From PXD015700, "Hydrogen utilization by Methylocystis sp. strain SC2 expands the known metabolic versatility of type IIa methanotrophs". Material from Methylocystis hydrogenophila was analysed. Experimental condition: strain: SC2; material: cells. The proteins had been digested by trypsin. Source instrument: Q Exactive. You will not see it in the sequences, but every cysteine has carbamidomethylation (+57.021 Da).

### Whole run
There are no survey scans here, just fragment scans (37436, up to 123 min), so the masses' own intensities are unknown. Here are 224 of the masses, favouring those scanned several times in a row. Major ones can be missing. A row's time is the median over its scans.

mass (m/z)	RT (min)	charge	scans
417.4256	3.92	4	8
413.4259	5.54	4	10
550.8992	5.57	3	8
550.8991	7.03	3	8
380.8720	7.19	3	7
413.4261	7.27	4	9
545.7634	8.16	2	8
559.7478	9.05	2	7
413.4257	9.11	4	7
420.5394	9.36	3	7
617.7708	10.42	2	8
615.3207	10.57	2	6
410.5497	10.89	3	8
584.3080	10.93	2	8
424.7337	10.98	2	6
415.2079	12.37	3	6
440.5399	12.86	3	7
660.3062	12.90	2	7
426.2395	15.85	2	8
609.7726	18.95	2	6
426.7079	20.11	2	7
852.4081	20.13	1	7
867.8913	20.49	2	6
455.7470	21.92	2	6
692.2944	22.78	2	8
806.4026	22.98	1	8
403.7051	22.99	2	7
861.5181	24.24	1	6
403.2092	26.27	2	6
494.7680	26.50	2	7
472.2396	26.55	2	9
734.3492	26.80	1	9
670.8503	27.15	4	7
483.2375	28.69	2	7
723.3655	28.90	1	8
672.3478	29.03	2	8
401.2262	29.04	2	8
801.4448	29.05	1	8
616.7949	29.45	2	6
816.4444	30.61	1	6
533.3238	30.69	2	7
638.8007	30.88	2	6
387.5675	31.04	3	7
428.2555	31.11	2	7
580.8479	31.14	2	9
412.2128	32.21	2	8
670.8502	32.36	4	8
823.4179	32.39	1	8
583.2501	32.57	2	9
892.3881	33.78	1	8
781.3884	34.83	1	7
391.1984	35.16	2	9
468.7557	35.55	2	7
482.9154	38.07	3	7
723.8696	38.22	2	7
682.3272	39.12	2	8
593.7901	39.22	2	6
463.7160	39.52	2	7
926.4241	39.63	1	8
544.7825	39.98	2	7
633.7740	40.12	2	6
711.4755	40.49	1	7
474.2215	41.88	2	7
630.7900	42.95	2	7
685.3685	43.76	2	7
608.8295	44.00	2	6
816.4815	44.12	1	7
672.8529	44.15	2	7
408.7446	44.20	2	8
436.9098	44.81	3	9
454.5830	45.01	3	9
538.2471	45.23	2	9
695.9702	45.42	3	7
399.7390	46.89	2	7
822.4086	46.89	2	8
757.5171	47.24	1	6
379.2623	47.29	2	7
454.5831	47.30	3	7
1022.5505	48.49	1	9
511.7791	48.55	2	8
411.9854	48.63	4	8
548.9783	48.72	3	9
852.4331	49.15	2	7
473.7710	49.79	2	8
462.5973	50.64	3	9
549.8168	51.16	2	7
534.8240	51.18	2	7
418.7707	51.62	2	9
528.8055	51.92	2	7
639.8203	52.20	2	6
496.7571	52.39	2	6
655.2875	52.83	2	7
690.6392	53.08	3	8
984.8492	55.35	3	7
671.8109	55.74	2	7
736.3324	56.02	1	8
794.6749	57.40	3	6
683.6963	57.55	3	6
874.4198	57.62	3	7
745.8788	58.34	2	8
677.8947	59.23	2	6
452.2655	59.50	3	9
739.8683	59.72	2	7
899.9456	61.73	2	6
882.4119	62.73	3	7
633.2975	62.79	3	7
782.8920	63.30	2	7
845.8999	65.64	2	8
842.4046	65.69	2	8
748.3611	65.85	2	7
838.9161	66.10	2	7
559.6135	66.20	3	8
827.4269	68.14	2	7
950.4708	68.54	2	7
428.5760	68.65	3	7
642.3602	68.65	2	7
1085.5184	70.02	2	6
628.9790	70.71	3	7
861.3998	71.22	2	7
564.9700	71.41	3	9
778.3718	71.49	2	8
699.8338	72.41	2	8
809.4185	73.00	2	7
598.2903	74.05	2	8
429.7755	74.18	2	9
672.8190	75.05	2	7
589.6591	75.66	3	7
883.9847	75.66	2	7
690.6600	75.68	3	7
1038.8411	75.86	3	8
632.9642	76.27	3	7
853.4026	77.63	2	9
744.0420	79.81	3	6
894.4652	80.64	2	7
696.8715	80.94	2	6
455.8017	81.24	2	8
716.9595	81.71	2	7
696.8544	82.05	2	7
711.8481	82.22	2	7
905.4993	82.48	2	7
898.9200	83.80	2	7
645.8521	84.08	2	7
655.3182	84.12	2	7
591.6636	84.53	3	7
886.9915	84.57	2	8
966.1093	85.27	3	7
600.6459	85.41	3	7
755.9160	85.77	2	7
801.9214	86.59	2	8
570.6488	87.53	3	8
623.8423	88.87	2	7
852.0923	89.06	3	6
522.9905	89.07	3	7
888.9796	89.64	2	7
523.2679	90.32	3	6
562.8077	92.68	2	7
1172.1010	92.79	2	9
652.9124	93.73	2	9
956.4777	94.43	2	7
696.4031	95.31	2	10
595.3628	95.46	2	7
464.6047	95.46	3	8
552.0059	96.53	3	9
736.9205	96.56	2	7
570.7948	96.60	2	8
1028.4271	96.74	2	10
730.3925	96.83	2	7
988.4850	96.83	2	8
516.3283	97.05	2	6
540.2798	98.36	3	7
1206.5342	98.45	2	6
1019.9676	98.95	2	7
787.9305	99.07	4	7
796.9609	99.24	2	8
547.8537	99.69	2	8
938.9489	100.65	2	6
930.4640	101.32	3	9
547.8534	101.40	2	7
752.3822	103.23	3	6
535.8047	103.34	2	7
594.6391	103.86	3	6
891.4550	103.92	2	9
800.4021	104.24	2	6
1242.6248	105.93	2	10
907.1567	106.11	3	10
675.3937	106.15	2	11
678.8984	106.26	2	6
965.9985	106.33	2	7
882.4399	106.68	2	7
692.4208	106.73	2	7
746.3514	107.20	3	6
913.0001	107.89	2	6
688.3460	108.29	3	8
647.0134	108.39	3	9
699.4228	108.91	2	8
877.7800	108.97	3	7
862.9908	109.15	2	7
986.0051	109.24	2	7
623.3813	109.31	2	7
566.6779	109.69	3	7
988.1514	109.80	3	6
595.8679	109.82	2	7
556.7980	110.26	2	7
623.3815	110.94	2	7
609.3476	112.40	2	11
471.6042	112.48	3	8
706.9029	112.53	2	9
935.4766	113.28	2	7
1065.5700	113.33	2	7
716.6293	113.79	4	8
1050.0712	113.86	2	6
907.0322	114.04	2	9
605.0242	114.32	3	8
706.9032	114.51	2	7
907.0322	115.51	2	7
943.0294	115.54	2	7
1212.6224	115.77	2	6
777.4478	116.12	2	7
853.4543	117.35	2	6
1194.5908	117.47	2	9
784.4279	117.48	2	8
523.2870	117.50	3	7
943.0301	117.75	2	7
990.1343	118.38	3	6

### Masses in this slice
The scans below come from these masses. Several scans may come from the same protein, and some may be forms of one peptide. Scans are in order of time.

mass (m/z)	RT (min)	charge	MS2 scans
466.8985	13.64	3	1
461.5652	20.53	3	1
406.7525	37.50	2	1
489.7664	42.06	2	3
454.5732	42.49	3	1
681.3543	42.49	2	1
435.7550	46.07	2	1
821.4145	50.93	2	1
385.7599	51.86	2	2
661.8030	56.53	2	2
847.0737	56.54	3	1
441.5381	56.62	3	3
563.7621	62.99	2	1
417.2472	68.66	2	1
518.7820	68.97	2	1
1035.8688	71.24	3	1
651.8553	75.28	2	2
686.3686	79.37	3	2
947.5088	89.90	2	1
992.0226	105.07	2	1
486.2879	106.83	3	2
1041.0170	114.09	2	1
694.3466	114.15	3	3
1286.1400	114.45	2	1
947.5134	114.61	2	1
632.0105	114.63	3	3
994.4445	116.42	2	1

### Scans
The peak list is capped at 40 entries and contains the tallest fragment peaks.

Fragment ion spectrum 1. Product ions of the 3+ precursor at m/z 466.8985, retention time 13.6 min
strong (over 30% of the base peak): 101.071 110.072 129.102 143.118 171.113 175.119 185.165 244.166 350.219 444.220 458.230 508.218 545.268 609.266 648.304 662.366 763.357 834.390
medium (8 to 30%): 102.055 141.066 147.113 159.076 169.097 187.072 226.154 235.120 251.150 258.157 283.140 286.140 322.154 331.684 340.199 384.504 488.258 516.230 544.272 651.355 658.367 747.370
Candidate: VIHPSQQTGEM(+15.99)R
Posterior probability: 99%
Annotation:
110.072  immonium H
508.218  y4+
350.219  b3+
444.220  y4-CH4SO+
609.266  y5+
545.268  y5-CH4SO+
101.071  immonium Q
185.165  a2+
175.119  y1+
662.366  b6+
102.055  immonium E
258.157  y2-CH4SO+
322.154  y2+
331.684  b6++
516.230  y9-H2O++

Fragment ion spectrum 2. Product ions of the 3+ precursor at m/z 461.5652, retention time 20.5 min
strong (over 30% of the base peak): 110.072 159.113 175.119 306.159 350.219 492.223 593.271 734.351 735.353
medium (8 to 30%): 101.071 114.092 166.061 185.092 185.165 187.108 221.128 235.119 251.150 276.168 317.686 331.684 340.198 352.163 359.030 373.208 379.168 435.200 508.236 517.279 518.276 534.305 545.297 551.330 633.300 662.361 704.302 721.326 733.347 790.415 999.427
Against scan 1, this peptide measures about 16.00 Da lighter. Recurring here: scan 1's b3+, b6+, b6++ and y1+. Shifted by that mass: scan 1's y2+ to 306.159, y4+ to 492.223, y5+ to 593.271.
Candidate: VIHPSQQTGEMR
Posterior probability: 99%
Annotation:
492.223  y4+
593.271  y5+
110.072  immonium H
306.159  y2+
350.219  b3+
175.119  y1+
101.071  immonium Q
662.361  b6+
185.165  a2+
235.119  internal-HP
251.150  internal-IH
331.684  b6++
704.302  y6-NH3+
721.326  y6+
534.305  b5+
185.092  internal-PS
435.200  y3+
508.236  y9-H2O++
790.415  b7+
633.300  y11-H2O++
352.163  y6-H2O++

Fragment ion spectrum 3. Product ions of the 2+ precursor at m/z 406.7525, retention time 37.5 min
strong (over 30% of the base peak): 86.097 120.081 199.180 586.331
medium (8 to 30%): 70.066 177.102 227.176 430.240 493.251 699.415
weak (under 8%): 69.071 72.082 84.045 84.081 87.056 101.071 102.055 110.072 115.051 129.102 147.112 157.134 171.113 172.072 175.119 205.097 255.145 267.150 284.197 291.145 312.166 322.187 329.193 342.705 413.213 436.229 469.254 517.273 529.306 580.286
Candidate: IIGVTGPR
Posterior probability: 99%
Annotation:
86.097  immonium L/I
586.331  y6+
199.180  a2+
227.176  b2+
430.240  y4+
70.066  immonium P
699.415  y7+
175.119  y1+
72.082  immonium V
284.197  b3+
329.193  y3+
255.145  y2-NH3+
312.166  y3-NH3+
529.306  y5+
413.213  y4-NH3+
171.113  internal-IG

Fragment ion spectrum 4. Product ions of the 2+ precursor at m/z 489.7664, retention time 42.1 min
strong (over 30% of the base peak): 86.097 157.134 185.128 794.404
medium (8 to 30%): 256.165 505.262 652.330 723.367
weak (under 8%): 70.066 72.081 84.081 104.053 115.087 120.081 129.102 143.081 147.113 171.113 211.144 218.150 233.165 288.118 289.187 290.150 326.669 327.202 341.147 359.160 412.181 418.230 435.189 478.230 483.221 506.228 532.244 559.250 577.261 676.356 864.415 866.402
Candidate: AIAAFSEAAK
Posterior probability: 99%
Annotation:
157.134  a2+
86.097  immonium L/I
794.404  y8+
185.128  b2+
652.330  y6+
723.367  y7+
256.165  b3+
505.262  y5+
289.187  y3+
120.081  immonium F
115.087  internal-AA-CO
143.081  internal-AA
147.113  y1+
129.102  y1-H2O+
288.118  internal-SEA
218.150  y2+
418.230  y4+
84.081  immonium K-NH3
435.189  internal-AFSE
327.202  b4+
326.669  y6++
290.150  internal-AAF

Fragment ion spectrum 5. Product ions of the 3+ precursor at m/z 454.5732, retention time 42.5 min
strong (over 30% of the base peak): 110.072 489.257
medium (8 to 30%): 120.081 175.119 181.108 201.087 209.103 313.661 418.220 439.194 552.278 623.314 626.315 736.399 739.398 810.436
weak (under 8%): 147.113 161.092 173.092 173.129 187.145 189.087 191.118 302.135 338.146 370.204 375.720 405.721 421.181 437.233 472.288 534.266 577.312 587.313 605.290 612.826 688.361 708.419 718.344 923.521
Candidate: HAETIALHAGWR
Posterior probability: 60%
Next best: HAETLALHAGWR, 35%
Leucine and isoleucine cannot be told apart here.
Annotation, taking the likeliest candidate:
110.072  immonium H
489.257  y4+
313.661  y5++
626.315  y5+
623.314  b6+
209.103  b2+
418.220  y3+
810.436  y7+
736.399  b7+
181.108  a2+
739.398  y6+
175.119  y1+
439.194  b4+
552.278  b5+
201.087  internal-AE
173.092  internal-AE-CO
534.266  b5-H2O+
612.826  y11++
302.135  internal-AET
437.233  b8++
370.204  y6++
405.721  y7++
421.181  b4-H2O+
338.146  b3+
577.312  y10++
923.521  y8+

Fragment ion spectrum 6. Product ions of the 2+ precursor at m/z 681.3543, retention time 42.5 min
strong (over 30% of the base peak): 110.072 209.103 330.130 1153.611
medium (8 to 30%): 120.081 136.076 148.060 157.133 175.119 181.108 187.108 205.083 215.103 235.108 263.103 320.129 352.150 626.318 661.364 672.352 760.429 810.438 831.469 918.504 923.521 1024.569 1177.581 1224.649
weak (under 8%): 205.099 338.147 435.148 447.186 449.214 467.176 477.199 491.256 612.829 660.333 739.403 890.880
Candidate: HAETIALHAGWR
Posterior probability: 60%
Next best: HAETLALHAGWR, 35%
Leucine and isoleucine cannot be told apart here.
Annotation, taking the likeliest candidate:
209.103  b2+
110.072  immonium H
1153.611  y10+
181.108  a2+
1224.649  y11+
1024.569  y9+
810.438  y7+
672.352  parent-H2O++
626.318  y5+
923.521  y8+
175.119  y1+
739.403  y6+
612.829  y11++
338.147  b3+

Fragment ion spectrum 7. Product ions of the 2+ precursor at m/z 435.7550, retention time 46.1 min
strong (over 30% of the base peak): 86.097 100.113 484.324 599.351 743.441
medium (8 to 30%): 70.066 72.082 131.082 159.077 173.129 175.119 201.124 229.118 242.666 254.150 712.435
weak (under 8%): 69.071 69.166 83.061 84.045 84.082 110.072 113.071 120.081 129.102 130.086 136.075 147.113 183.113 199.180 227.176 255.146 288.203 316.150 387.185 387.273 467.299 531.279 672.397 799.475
Candidate: ASLDPVLR
Posterior probability: 99%
Annotation:
484.324  y4+
86.097  immonium L/I
599.351  y5+
242.666  y4++
159.077  b2+
131.082  a2+
70.066  immonium P
173.129  internal-SL-CO
201.124  internal-SL
712.435  y6+
175.119  y1+
229.118  internal-LD
72.082  immonium V
254.150  b3-H2O+
316.150  internal-SLD
799.475  y7+
467.299  y4-NH3+
387.185  b4+
288.203  y2+
183.113  internal-SL-H2O
387.273  y3+

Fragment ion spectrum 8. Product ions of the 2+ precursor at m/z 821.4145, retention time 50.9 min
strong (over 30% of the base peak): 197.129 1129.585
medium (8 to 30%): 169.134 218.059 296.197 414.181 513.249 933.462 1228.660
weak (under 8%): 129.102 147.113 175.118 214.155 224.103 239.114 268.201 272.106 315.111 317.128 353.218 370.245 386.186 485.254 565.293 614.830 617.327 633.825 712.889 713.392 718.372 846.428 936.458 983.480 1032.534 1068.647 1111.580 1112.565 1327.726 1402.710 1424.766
Candidate: GCPVVPVSGATGQGLDK
Posterior probability: 99%
Annotation:
1129.585  y12+
197.129  internal-PV
296.197  internal-PVV
169.134  internal-PV-CO
513.249  b5+
414.181  b4+
218.059  b2+
1228.660  y13+
933.462  y10+
485.254  a5+
565.293  y12++
386.186  a4+
846.428  y9+
1424.766  y15+
614.830  y13++
617.327  y6+
718.372  y7+
713.392  y15++ M+1
129.102  y1-H2O+
1111.580  y12-H2O+
712.889  y15++
1032.534  y11+
1112.565  y12-NH3+
315.111  b3+
147.113  y1+
1327.726  y14+

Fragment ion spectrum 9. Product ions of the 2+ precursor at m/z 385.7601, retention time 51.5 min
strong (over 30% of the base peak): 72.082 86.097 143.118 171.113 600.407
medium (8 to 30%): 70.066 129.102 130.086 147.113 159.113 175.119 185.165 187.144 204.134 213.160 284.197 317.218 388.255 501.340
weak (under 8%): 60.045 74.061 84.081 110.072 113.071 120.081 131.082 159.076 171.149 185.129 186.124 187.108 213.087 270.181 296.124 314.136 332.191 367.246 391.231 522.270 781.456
Candidate: AVVIALGK
Posterior probability: 99%
Annotation:
143.118  a2+
72.082  immonium V
86.097  immonium L/I
171.113  b2+
600.407  y6+
388.255  y4+
501.340  y5+
204.134  y2+
284.197  internal-VIA
147.113  y1+
185.165  internal-VI-CO
317.218  y3+
129.102  y1-H2O+
213.160  internal-VI
130.086  y1-NH3+
84.081  immonium K-NH3
270.181  b3+
186.124  y2-H2O+
185.129  internal-IA
187.108  y2-NH3+

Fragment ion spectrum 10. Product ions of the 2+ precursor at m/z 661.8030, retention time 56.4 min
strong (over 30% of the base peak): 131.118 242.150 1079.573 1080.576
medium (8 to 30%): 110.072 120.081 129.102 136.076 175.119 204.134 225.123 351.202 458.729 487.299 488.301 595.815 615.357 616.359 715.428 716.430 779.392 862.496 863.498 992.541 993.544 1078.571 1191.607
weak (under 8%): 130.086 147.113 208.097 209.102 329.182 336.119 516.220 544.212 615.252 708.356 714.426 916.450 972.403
Candidate: GDYAHALEDFGK
Posterior probability: 99%
Annotation:
136.076  immonium Y
351.202  y3+
204.134  y2+
120.081  immonium F
458.729  y8++
779.392  y7+
110.072  immonium H
129.102  y1-H2O+
916.450  y8+
336.119  b3+
147.113  y1+
615.252  b6+
972.403  b9+
708.356  y6+
544.212  b5+
130.086  y1-NH3+
516.220  a5+

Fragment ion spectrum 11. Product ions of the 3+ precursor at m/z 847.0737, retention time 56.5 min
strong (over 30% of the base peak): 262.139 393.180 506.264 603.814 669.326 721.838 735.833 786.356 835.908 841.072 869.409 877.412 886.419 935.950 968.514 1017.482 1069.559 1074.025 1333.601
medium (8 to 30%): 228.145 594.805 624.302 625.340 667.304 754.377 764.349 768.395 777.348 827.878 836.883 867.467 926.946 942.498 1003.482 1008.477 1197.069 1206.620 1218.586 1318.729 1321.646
Candidate: RAPGKDEDYSVDHTTVVYLMDK
Posterior probability: 99%
Annotation:
841.072  parent-H2O+++
935.950  b17++
262.139  y2+
1017.482  b18++
1333.601  b12+
393.180  y3+
869.409  b8+
1069.559  y9+
735.833  b13++
968.514  y8+
886.419  b16++
786.356  b14++
669.326  y5+
1074.025  b19++
603.814  y10++
506.264  y4+
835.908  y14++
877.412  b16-H2O++
1321.646  y11+
827.878  b15-H2O++
667.304  b12++
1206.620  y10+
836.883  b15++
768.395  y6+
625.340  b6+
228.145  b2+
594.805  y10-H2O++
1008.477  b18-H2O++
754.377  b7+
926.946  b17-H2O++
867.467  y7+
777.348  b14-H2O++

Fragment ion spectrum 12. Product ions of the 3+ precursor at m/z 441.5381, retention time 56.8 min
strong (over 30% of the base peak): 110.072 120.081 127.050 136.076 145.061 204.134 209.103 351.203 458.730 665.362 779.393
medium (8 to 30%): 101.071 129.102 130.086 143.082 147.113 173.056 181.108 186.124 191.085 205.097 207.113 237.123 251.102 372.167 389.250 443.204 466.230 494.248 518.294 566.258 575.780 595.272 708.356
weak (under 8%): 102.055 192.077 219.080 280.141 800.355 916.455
Same neutral mass as scan 10, in a different charge state and at about the same time. Recurring here: that scan's y1+, y2+, y3+, y6+, y7+, y8+ and y8++.
Candidate: GDYAHALEDFGK
Posterior probability: 99%
Annotation:
136.076  immonium Y
458.730  y8++
120.081  immonium F
351.203  y3+
110.072  immonium H
779.393  y7+
209.103  internal-AH
204.134  y2+
145.061  a2+
494.248  y9++
129.102  y1-H2O+
173.056  b2+
372.167  internal-YAH
147.113  y1+
575.780  y10++
708.356  y6+
466.230  y4+
205.097  internal-FG
595.272  y5+
130.086  y1-NH3+
181.108  internal-AH-CO
186.124  y2-H2O+
443.204  internal-YAHA
916.455  y8+
280.141  internal-AHA
102.055  immonium E

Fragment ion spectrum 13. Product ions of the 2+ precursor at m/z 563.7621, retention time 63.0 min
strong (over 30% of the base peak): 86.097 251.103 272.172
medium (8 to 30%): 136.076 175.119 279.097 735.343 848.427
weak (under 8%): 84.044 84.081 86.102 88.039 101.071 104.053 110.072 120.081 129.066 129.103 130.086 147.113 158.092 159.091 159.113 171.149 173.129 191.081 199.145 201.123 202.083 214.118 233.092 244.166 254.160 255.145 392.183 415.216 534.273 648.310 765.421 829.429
Candidate: DYLSNFDPR
Posterior probability: 99%
Annotation:
272.172  y2+
251.103  a2+
86.097  immonium L/I
279.097  b2+
735.343  y6+
848.427  y7+
136.076  immonium Y
175.119  y1+
120.081  immonium F
648.310  y5+
255.145  y2-NH3+
173.129  internal-LS-CO
201.123  internal-LS
392.183  b3+
202.083  internal-SN
158.092  y1-NH3+
534.273  y4+
88.039  a1+
254.160  y2-H2O+

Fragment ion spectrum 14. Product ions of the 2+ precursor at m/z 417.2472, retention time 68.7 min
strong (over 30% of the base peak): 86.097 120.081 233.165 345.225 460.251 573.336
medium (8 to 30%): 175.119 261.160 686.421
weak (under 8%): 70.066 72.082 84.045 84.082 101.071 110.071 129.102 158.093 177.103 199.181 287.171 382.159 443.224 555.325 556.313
Candidate: FLIN(+0.98)GLR
Posterior probability: 99%
Annotation:
120.081  immonium F
233.165  a2+
573.336  y5+
86.097  immonium L/I
460.251  y4+
345.225  y3+
261.160  b2+
175.119  y1+
686.421  y6+
443.224  y4-NH3+
556.313  y5-NH3+
287.171  y5++
158.093  y1-NH3+

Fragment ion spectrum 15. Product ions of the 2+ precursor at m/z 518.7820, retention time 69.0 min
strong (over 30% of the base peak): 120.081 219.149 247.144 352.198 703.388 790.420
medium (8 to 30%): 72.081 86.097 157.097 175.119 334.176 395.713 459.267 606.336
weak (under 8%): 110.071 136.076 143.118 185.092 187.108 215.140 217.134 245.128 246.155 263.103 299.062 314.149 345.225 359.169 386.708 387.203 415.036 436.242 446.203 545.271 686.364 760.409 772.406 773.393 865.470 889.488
Candidate: FVSPFNVAR
Posterior probability: 99%
Annotation:
219.149  a2+
790.420  y7+
120.081  immonium F
703.388  y6+
352.198  y6++
247.144  b2+
72.081  immonium V
606.336  y5+
459.267  y4+
395.713  y7++
175.119  y1+
157.097  internal-SP-CO
334.176  b3+
185.092  internal-SP
889.488  y8+
386.708  y7-H2O++
217.134  internal-PF-CO
345.225  y3+
246.155  y2+
387.203  y7-NH3++
187.108  internal-VS
773.393  b7-H2O+
245.128  internal-PF
359.169  internal-PFN
446.203  internal-SPFN
772.406  y7-H2O+
686.364  y6-NH3+
436.242  y8-H2O++

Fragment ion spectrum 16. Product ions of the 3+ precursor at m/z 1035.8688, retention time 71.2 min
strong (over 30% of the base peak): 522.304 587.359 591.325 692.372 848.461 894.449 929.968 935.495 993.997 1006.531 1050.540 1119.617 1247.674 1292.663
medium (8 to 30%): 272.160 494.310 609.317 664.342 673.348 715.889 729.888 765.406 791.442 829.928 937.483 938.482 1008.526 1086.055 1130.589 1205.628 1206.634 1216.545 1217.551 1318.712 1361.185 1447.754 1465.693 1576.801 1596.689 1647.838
Candidate: SLAIHPATTTHSQLAEEAQLASGVTPGYVR
Posterior probability: 99%
Annotation:
1006.531  y10+
935.495  y9+
993.997  b19++
848.461  y8+
894.449  b17++
1119.617  y11+
591.325  y5+
522.304  b5+
929.968  b18++
692.372  y6+
1050.540  b20++
1292.663  y25++
1247.674  y12+
729.888  b14++
829.928  b16++
1318.712  y13+
272.160  b3+
765.406  b15++
673.348  b13++
494.310  a5+
1576.801  y15+
1647.838  y16+
1086.055  b21++
1447.754  y14+
791.442  b8+
1130.589  b11+
609.317  b12++
664.342  b13-H2O++
1361.185  y26++

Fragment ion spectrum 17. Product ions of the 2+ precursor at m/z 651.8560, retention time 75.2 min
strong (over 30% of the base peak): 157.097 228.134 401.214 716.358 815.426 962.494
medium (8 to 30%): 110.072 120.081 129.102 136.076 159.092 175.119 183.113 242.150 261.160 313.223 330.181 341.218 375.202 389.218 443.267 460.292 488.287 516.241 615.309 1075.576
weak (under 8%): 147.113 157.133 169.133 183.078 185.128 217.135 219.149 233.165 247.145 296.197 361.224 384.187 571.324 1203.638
Candidate: VGALFVTVDPER
Posterior probability: 99%
Annotation:
401.214  y3+
815.426  y7+
962.494  y8+
228.134  b3+
716.358  y6+
157.097  b2+
313.223  a4+
120.081  immonium F
242.150  internal-GAL
175.119  y1+
389.218  internal-GALF
615.309  y5+
341.218  b4+
488.287  b5+
460.292  a5+
516.241  y4+
261.160  internal-LF
1075.576  y9+
129.102  a2+
233.165  internal-LF-CO
157.133  internal-AL-CO
185.128  internal-AL
219.149  internal-FV-CO
1203.638  y11+
384.187  y3-NH3+
247.145  internal-FV

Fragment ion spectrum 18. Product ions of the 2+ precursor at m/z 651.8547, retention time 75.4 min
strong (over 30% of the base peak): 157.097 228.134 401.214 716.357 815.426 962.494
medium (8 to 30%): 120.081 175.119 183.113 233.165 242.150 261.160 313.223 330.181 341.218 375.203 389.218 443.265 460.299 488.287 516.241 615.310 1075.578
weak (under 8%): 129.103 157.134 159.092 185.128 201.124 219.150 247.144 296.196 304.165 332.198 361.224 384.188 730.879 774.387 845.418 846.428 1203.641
Same precursor as scan 17 and at about the same time. Shared peaks include scan 17's y3+, y4+, y5+, y6+, y7+, y8+, y9+ and y11+.
Candidate: VGALFVTVDPER
Posterior probability: 99%
Annotation:
401.214  y3+
962.494  y8+
228.134  b3+
815.426  y7+
716.357  y6+
157.097  b2+
313.223  a4+
242.150  internal-GAL
488.287  b5+
120.081  immonium F
175.119  y1+
341.218  b4+
389.218  internal-GALF
615.310  y5+
516.241  y4+
1075.578  y9+
183.113  internal-VT-H2O
261.160  internal-LF
233.165  internal-LF-CO
1203.641  y11+
219.150  internal-FV-CO
157.134  internal-AL-CO
384.188  y3-NH3+
185.128  internal-AL
129.103  a2+
247.144  internal-FV
304.165  y2+
201.124  internal-VT
332.198  internal-ALF

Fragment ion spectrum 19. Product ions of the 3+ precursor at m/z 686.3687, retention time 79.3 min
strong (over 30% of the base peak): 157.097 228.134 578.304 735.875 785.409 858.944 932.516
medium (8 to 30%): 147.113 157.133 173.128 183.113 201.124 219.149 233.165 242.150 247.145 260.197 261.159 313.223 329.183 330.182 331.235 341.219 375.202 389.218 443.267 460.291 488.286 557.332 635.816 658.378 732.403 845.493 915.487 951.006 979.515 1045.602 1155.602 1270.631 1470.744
Relative to scan 17, the neutral mass is about 754.39 Da heavier. Shared peaks include scan 17's b2+, b3+, b4+ and b5+. Moved by the same mass: that scan's y3+ to 1155.602 (y10+ here), y4+ to 1270.631 (y11+ here), y6+ to 1470.744 (y13+ here).
Candidate: VGALFVTVDPERDTPEALK
Posterior probability: 99%
Annotation:
858.944  y15++
785.409  y14++
228.134  b3+
735.875  y13++
578.304  y10++
157.097  b2+
313.223  y3-H2O+
915.487  y16++
979.515  y18++
147.113  y1+
1155.602  y10+
242.150  internal-GAL
183.113  internal-VT-H2O
219.149  internal-FV-CO
260.197  y2+
658.378  y6+
341.219  b4+
460.291  a5+
331.235  y3+
173.128  internal-VT-CO
233.165  internal-LF-CO
201.124  internal-VT
389.218  internal-GALF
488.286  b5+
261.159  internal-LF
635.816  y11++
557.332  y5+
1270.631  y11+
247.145  internal-FV
1470.744  y13+
951.006  y17++

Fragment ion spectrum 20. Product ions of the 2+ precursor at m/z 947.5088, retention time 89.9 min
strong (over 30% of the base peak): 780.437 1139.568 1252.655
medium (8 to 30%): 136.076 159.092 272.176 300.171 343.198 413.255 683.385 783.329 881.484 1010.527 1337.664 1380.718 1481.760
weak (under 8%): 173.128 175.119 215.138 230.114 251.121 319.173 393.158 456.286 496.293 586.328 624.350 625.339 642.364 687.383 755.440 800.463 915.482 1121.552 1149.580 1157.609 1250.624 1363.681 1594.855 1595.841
Candidate: WLLTQIEETPPPAVSGR
Posterior probability: 99%
Annotation:
780.437  y8+
1139.568  y11+
1252.655  y12+
881.484  y9+
300.171  b2+
1010.527  y10+
272.176  a2+
1481.760  y14+
159.092  immonium W
683.385  y7+
1380.718  y13+
343.198  internal-LTQ
413.255  b3+
175.119  y1+
642.364  b5+
319.173  y3+
586.328  y6+
215.138  internal-LT
624.350  b5-H2O+
230.114  internal-TQ
1363.681  y13-NH3+
1121.552  y11-H2O+
755.440  b6+
496.293  b4-H2O+
625.339  b5-NH3+
1594.855  y15+

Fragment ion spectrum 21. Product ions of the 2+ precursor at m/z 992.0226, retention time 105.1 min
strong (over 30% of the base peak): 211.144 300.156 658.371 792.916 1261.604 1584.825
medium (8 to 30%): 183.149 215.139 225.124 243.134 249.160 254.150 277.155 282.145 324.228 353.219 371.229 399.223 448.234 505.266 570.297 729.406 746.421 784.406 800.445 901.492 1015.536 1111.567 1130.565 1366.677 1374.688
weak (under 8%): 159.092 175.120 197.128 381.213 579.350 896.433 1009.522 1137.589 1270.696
Candidate: ELGVPLIMDNTAAPILCR
Posterior probability: 99%
Annotation:
1584.825  y14+
1261.604  y11+
658.371  y5+
300.156  b3+
792.916  y14++
211.144  internal-PL
1130.565  y10+
225.124  b2-H2O+
1374.688  y12+
183.149  internal-PL-CO
729.406  y6+
1015.536  y9+
324.228  internal-PLI
353.219  internal-AAPI
371.229  a4+
800.445  y7+
254.150  internal-GVP
243.134  b2+
215.139  a2+
570.297  internal-PLIMD
784.406  y14-NH3++
901.492  y8+
399.223  b4+
448.234  y3+
282.145  b3-H2O+
381.213  b4-H2O+
175.120  y1+
197.128  internal-VP

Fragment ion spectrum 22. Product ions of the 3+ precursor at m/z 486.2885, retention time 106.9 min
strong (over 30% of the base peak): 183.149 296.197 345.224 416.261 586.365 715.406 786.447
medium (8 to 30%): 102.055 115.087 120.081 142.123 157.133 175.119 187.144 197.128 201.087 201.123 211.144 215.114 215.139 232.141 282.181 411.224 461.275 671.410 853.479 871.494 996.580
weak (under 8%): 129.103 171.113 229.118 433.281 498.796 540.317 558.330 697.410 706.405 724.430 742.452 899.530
Candidate: LTVFPIAEVAAIGR
Posterior probability: 99%
Annotation:
416.261  y4+
586.365  y6+
786.447  y8+
345.224  y3+
296.197  b3-H2O+
715.406  y7+
183.149  internal-PI-CO
175.119  y1+
232.141  y2+
102.055  immonium E
120.081  immonium F
411.224  internal-PIAE
187.144  a2+
201.087  internal-AE
282.181  internal-PIA
871.494  b8+
215.139  b2+
215.114  y2-NH3+
211.144  internal-PI
461.275  b4+
853.479  b8-H2O+
201.123  internal-TV
197.128  b2-H2O+
996.580  y10+
671.410  b6+
558.330  b5+
724.430  b7-H2O+
171.113  internal-VA
433.281  a4+
899.530  y9+
742.452  b7+
229.118  internal-EV
498.796  y10++
540.317  b5-H2O+

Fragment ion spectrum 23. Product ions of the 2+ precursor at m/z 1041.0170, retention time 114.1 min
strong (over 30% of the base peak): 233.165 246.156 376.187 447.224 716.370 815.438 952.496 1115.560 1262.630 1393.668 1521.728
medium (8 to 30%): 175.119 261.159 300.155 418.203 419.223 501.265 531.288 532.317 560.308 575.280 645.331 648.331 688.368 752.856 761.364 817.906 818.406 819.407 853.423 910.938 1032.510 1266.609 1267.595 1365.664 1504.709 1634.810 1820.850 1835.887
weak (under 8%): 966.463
Candidate: FIDALQMFYHVANIGDAR
Posterior probability: 99%
Annotation:
246.156  y2+
952.496  y9+
1262.630  y11+
1393.668  y12+
1115.560  y10+
447.224  b4+
716.370  y7+
1521.728  y13+
376.187  b3+
815.438  y8+
233.165  a2+
910.938  y16++
300.155  internal-IDA
645.331  y6+
1504.709  y13-NH3+
853.423  y15++
261.159  b2+
560.308  b5+
418.203  y4+
1266.609  b10+
175.119  y1+
1365.664  b11+
1835.887  b16+
1032.510  parent-NH3++
819.407  b7+
532.317  a5+
688.368  b6+
1634.810  y14+
818.406  y14++ M+1
761.364  y13++
752.856  y13-NH3++
817.906  y14++
531.288  y5+

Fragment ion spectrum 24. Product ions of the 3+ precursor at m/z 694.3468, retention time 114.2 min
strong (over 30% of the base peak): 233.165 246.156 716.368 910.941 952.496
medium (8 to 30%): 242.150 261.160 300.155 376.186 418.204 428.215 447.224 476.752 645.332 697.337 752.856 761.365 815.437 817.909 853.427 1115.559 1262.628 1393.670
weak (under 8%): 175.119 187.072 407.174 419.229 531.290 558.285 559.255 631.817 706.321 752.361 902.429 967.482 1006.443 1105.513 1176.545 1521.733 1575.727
The same neutral mass as scan 23, in a different charge state and at about the same time. The peaks in common include that scan's y10+, y11+, y12+, y13+, y13++, y14++, y15++ and y16++.
Candidate: FIDALQMFYHVANIGDAR
Posterior probability: 99%
Annotation:
233.165  a2+
246.156  y2+
910.941  y16++
716.368  y7+
952.496  y9+
815.437  y8+
1115.559  y10+
376.186  b3+
1262.628  y11+
300.155  internal-IDA
752.856  y13-NH3++
261.160  b2+
817.909  y14++
1393.670  y12+
853.427  y15++
645.332  y6+
697.337  y12++
428.215  internal-DALQ
447.224  b4+
761.365  y13++
476.752  y9++
418.204  y4+
242.150  internal-LQ
752.361  y13-H2O++
902.429  y16-NH3++
187.072  internal-DA
175.119  y1+
631.817  y11++
531.290  y5+
558.285  y10++
967.482  y17++
407.174  internal-QMF
1521.733  y13+
419.229  a4+

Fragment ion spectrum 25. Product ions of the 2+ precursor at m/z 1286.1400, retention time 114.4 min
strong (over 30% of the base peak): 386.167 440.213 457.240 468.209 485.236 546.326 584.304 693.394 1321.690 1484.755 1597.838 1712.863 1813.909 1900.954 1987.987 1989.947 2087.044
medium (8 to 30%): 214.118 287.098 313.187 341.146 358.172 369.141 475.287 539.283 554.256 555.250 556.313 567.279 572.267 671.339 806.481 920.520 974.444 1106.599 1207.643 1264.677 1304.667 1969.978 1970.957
Candidate: VGDNVVSSTDLYGGTWNLFANTLK
Posterior probability: 99%
Annotation:
1321.690  y12+
1987.987  y18+
485.236  b5+
1484.755  y13+
386.167  b4+
468.209  b5-NH3+
2087.044  y19+
693.394  y6+
457.240  a5+
584.304  b6+
546.326  y5+
1813.909  y16+
1712.863  y15+
1900.954  y17+
1597.838  y14+
1264.677  y11+
475.287  y4+
567.279  b6-NH3+
920.520  y8+
1106.599  y9+
358.172  a4+
806.481  y7+
974.444  b10+
313.187  internal-NVV
287.098  internal-GDN
1970.957  y18-NH3+
1207.643  y10+
556.313  a6+
214.118  internal-NV
369.141  b4-NH3+
1969.978  y18-H2O+
1304.667  y12-NH3+
671.339  b7+

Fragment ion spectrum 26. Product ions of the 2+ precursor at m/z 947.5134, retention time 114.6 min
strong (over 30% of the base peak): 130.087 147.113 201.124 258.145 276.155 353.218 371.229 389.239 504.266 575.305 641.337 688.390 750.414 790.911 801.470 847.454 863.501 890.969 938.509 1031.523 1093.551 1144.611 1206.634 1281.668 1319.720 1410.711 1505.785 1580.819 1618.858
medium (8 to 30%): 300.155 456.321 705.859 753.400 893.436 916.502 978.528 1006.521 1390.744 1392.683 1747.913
Candidate: LSIGIEHIDDIIADLEK
Posterior probability: 99%
Annotation:
1281.668  y11+
1410.711  y12+
1206.634  b11+
1031.523  y9+
1505.785  b14+
790.911  y14++
1144.611  y10+
575.305  y5+
389.239  y3+
371.229  b4+
847.454  y15++
750.414  b7+
258.145  y2-H2O+
276.155  y2+
1093.551  b10+
147.113  y1+
938.509  parent-H2O++
863.501  b8+
504.266  y4+
641.337  y11++
890.969  y16++
1580.819  y14+
1319.720  b12+
201.124  b2+
130.087  y1-NH3+
801.470  y7+
1618.858  b15+
688.390  y6+
353.218  b4-H2O+
916.502  y8+
1747.913  b16+
705.859  y12++
978.528  b9+
300.155  internal-GIE
753.400  b14++

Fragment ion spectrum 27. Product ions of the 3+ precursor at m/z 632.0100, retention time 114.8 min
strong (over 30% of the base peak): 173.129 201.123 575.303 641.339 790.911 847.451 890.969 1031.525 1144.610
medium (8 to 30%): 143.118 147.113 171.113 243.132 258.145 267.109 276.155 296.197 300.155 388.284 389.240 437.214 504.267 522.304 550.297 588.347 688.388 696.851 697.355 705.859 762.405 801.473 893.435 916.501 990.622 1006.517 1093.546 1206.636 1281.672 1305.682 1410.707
Same neutral mass as scan 26, in a different charge state and at about the same time. Recurring here: that scan's y10+, y11+, y11++, y12+, y12++, y14++, y15++ and y16++.
Candidate: LSIGIEHIDDIIADLEK
Posterior probability: 99%
Annotation:
790.911  y14++
890.969  y16++
173.129  a2+
847.451  y15++
201.123  b2+
1031.525  y9+
575.303  y5+
641.339  y11++
1144.610  y10+
688.388  y6+
389.240  y3+
258.145  y2-H2O+
147.113  y1+
1281.672  y11+
1093.546  b10+
705.859  y12++
276.155  y2+
801.473  y7+
504.267  y4+
437.214  internal-GIEH
762.405  y13++
143.118  internal-IG-CO
916.501  y8+
1410.707  y12+
697.355  y12-H2O++ M+1
1206.636  b11+
696.851  y12-H2O++
243.132  internal-IE
300.155  internal-GIE
296.197  b3-H2O+
267.109  internal-EH
171.113  internal-IG

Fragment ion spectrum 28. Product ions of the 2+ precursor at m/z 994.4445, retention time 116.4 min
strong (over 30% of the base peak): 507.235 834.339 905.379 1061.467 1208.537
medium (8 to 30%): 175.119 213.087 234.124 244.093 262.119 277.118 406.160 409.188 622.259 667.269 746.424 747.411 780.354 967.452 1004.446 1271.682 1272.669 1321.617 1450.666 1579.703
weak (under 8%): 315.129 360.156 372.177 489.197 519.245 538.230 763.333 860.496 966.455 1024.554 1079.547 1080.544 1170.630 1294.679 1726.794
Candidate: no peptide assigned

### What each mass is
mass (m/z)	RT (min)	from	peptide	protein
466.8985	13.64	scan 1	VIHPSQQTGEM(+15.99)R	a variant or close relative of Bifunctional O-acetylhomoserine aminocarboxypropyltransferase/cysteine synthase (A0A3G8MCE2)
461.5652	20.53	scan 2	VIHPSQQTGEMR	a variant or close relative of Bifunctional O-acetylhomoserine aminocarboxypropyltransferase/cysteine synthase (A0A3G8MCE2)
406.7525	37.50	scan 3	IIGVTGPR	SCO family protein (A0A3G8M3G1)
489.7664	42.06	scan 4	AIAAFSEAAK	Tetratricopeptide repeat protein (A0ABX6EDX8)
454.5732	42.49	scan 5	HAETIALHAGWR (I or L uncertain)	Bifunctional O-acetylhomoserine aminocarboxypropyltransferase/cysteine synthase (A0A3G8MCE2)
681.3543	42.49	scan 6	HAETIALHAGWR (I or L uncertain)	Bifunctional O-acetylhomoserine aminocarboxypropyltransferase/cysteine synthase (A0A3G8MCE2)
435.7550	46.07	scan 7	ASLDPVLR	SCO family protein (A0A3G8M3G1)
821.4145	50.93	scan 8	GCPVVPVSGATGQGLDK	der
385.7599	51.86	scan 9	AVVIALGK	der
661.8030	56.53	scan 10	GDYAHALEDFGK	Tetratricopeptide repeat protein (A0ABX6EDX8)
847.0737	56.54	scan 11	RAPGKDEDYSVDHTTVVYLMDK	SCO family protein (A0A3G8M3G1)
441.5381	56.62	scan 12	GDYAHALEDFGK	Tetratricopeptide repeat protein (A0ABX6EDX8)
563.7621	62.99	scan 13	DYLSNFDPR	SCO family protein (A0A3G8M3G1)
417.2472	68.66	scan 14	FLIN(+0.98)GLR	der
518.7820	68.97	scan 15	FVSPFNVAR	SCO family protein (A0A3G8M3G1)
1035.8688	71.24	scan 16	SLAIHPATTTHSQLAEEAQLASGVTPGYVR	Bifunctional O-acetylhomoserine aminocarboxypropyltransferase/cysteine synthase (A0A3G8MCE2)
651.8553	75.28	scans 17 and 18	VGALFVTVDPER	SCO family protein (A0A3G8M3G1)
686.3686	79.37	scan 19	VGALFVTVDPERDTPEALK	SCO family protein (A0A3G8M3G1)
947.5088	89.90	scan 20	WLLTQIEETPPPAVSGR	der
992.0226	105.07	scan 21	ELGVPLIMDNTAAPILCR	Bifunctional O-acetylhomoserine aminocarboxypropyltransferase/cysteine synthase (A0A3G8MCE2)
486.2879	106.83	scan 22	LTVFPIAEVAAIGR	Bifunctional O-acetylhomoserine aminocarboxypropyltransferase/cysteine synthase (A0A3G8MCE2)
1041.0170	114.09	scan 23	FIDALQMFYHVANIGDAR	Bifunctional O-acetylhomoserine aminocarboxypropyltransferase/cysteine synthase (A0A3G8MCE2)
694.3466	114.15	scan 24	FIDALQMFYHVANIGDAR	Bifunctional O-acetylhomoserine aminocarboxypropyltransferase/cysteine synthase (A0A3G8MCE2)
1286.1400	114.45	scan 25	VGDNVVSSTDLYGGTWNLFANTLK	Bifunctional O-acetylhomoserine aminocarboxypropyltransferase/cysteine synthase (A0A3G8MCE2)
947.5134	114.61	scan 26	LSIGIEHIDDIIADLEK	Bifunctional O-acetylhomoserine aminocarboxypropyltransferase/cysteine synthase (A0A3G8MCE2)
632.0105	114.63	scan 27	LSIGIEHIDDIIADLEK	Bifunctional O-acetylhomoserine aminocarboxypropyltransferase/cysteine synthase (A0A3G8MCE2)
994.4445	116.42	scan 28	unknown	-

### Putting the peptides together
- Scans 1, 2, 5, 6, 16, 21, 22, 23, 24, 25, 26 and 27: 8 peptides of Bifunctional O-acetylhomoserine aminocarboxypropyltransferase/cysteine synthase (EHO51_02780, A0A3G8MCE2, Methylocystis rosea) or of its close relatives.
- Scans 3, 7, 11, 13, 15, 17, 18 and 19: 7 peptides of SCO family protein (EHO51_02345, A0A3G8M3G1, Methylocystis rosea). These scans cover residues 118-161, 169-190 and 194-202 of its 215 residues.
- Scans 4, 10 and 12: 2 peptides of Tetratricopeptide repeat protein (F7D13_02855, A0ABX6EDX8, Methylocystis rosea). These scans cover residues 90-101 and 197-206 of its 316 residues.
- Scans 8, 9, 14 and 20: 4 peptides of GTPase Der (der, A0ABX6EN24, Methylocystis rosea). These scans cover residues 309-316, 343-359, 383-399 and 433-439 of its 466 residues.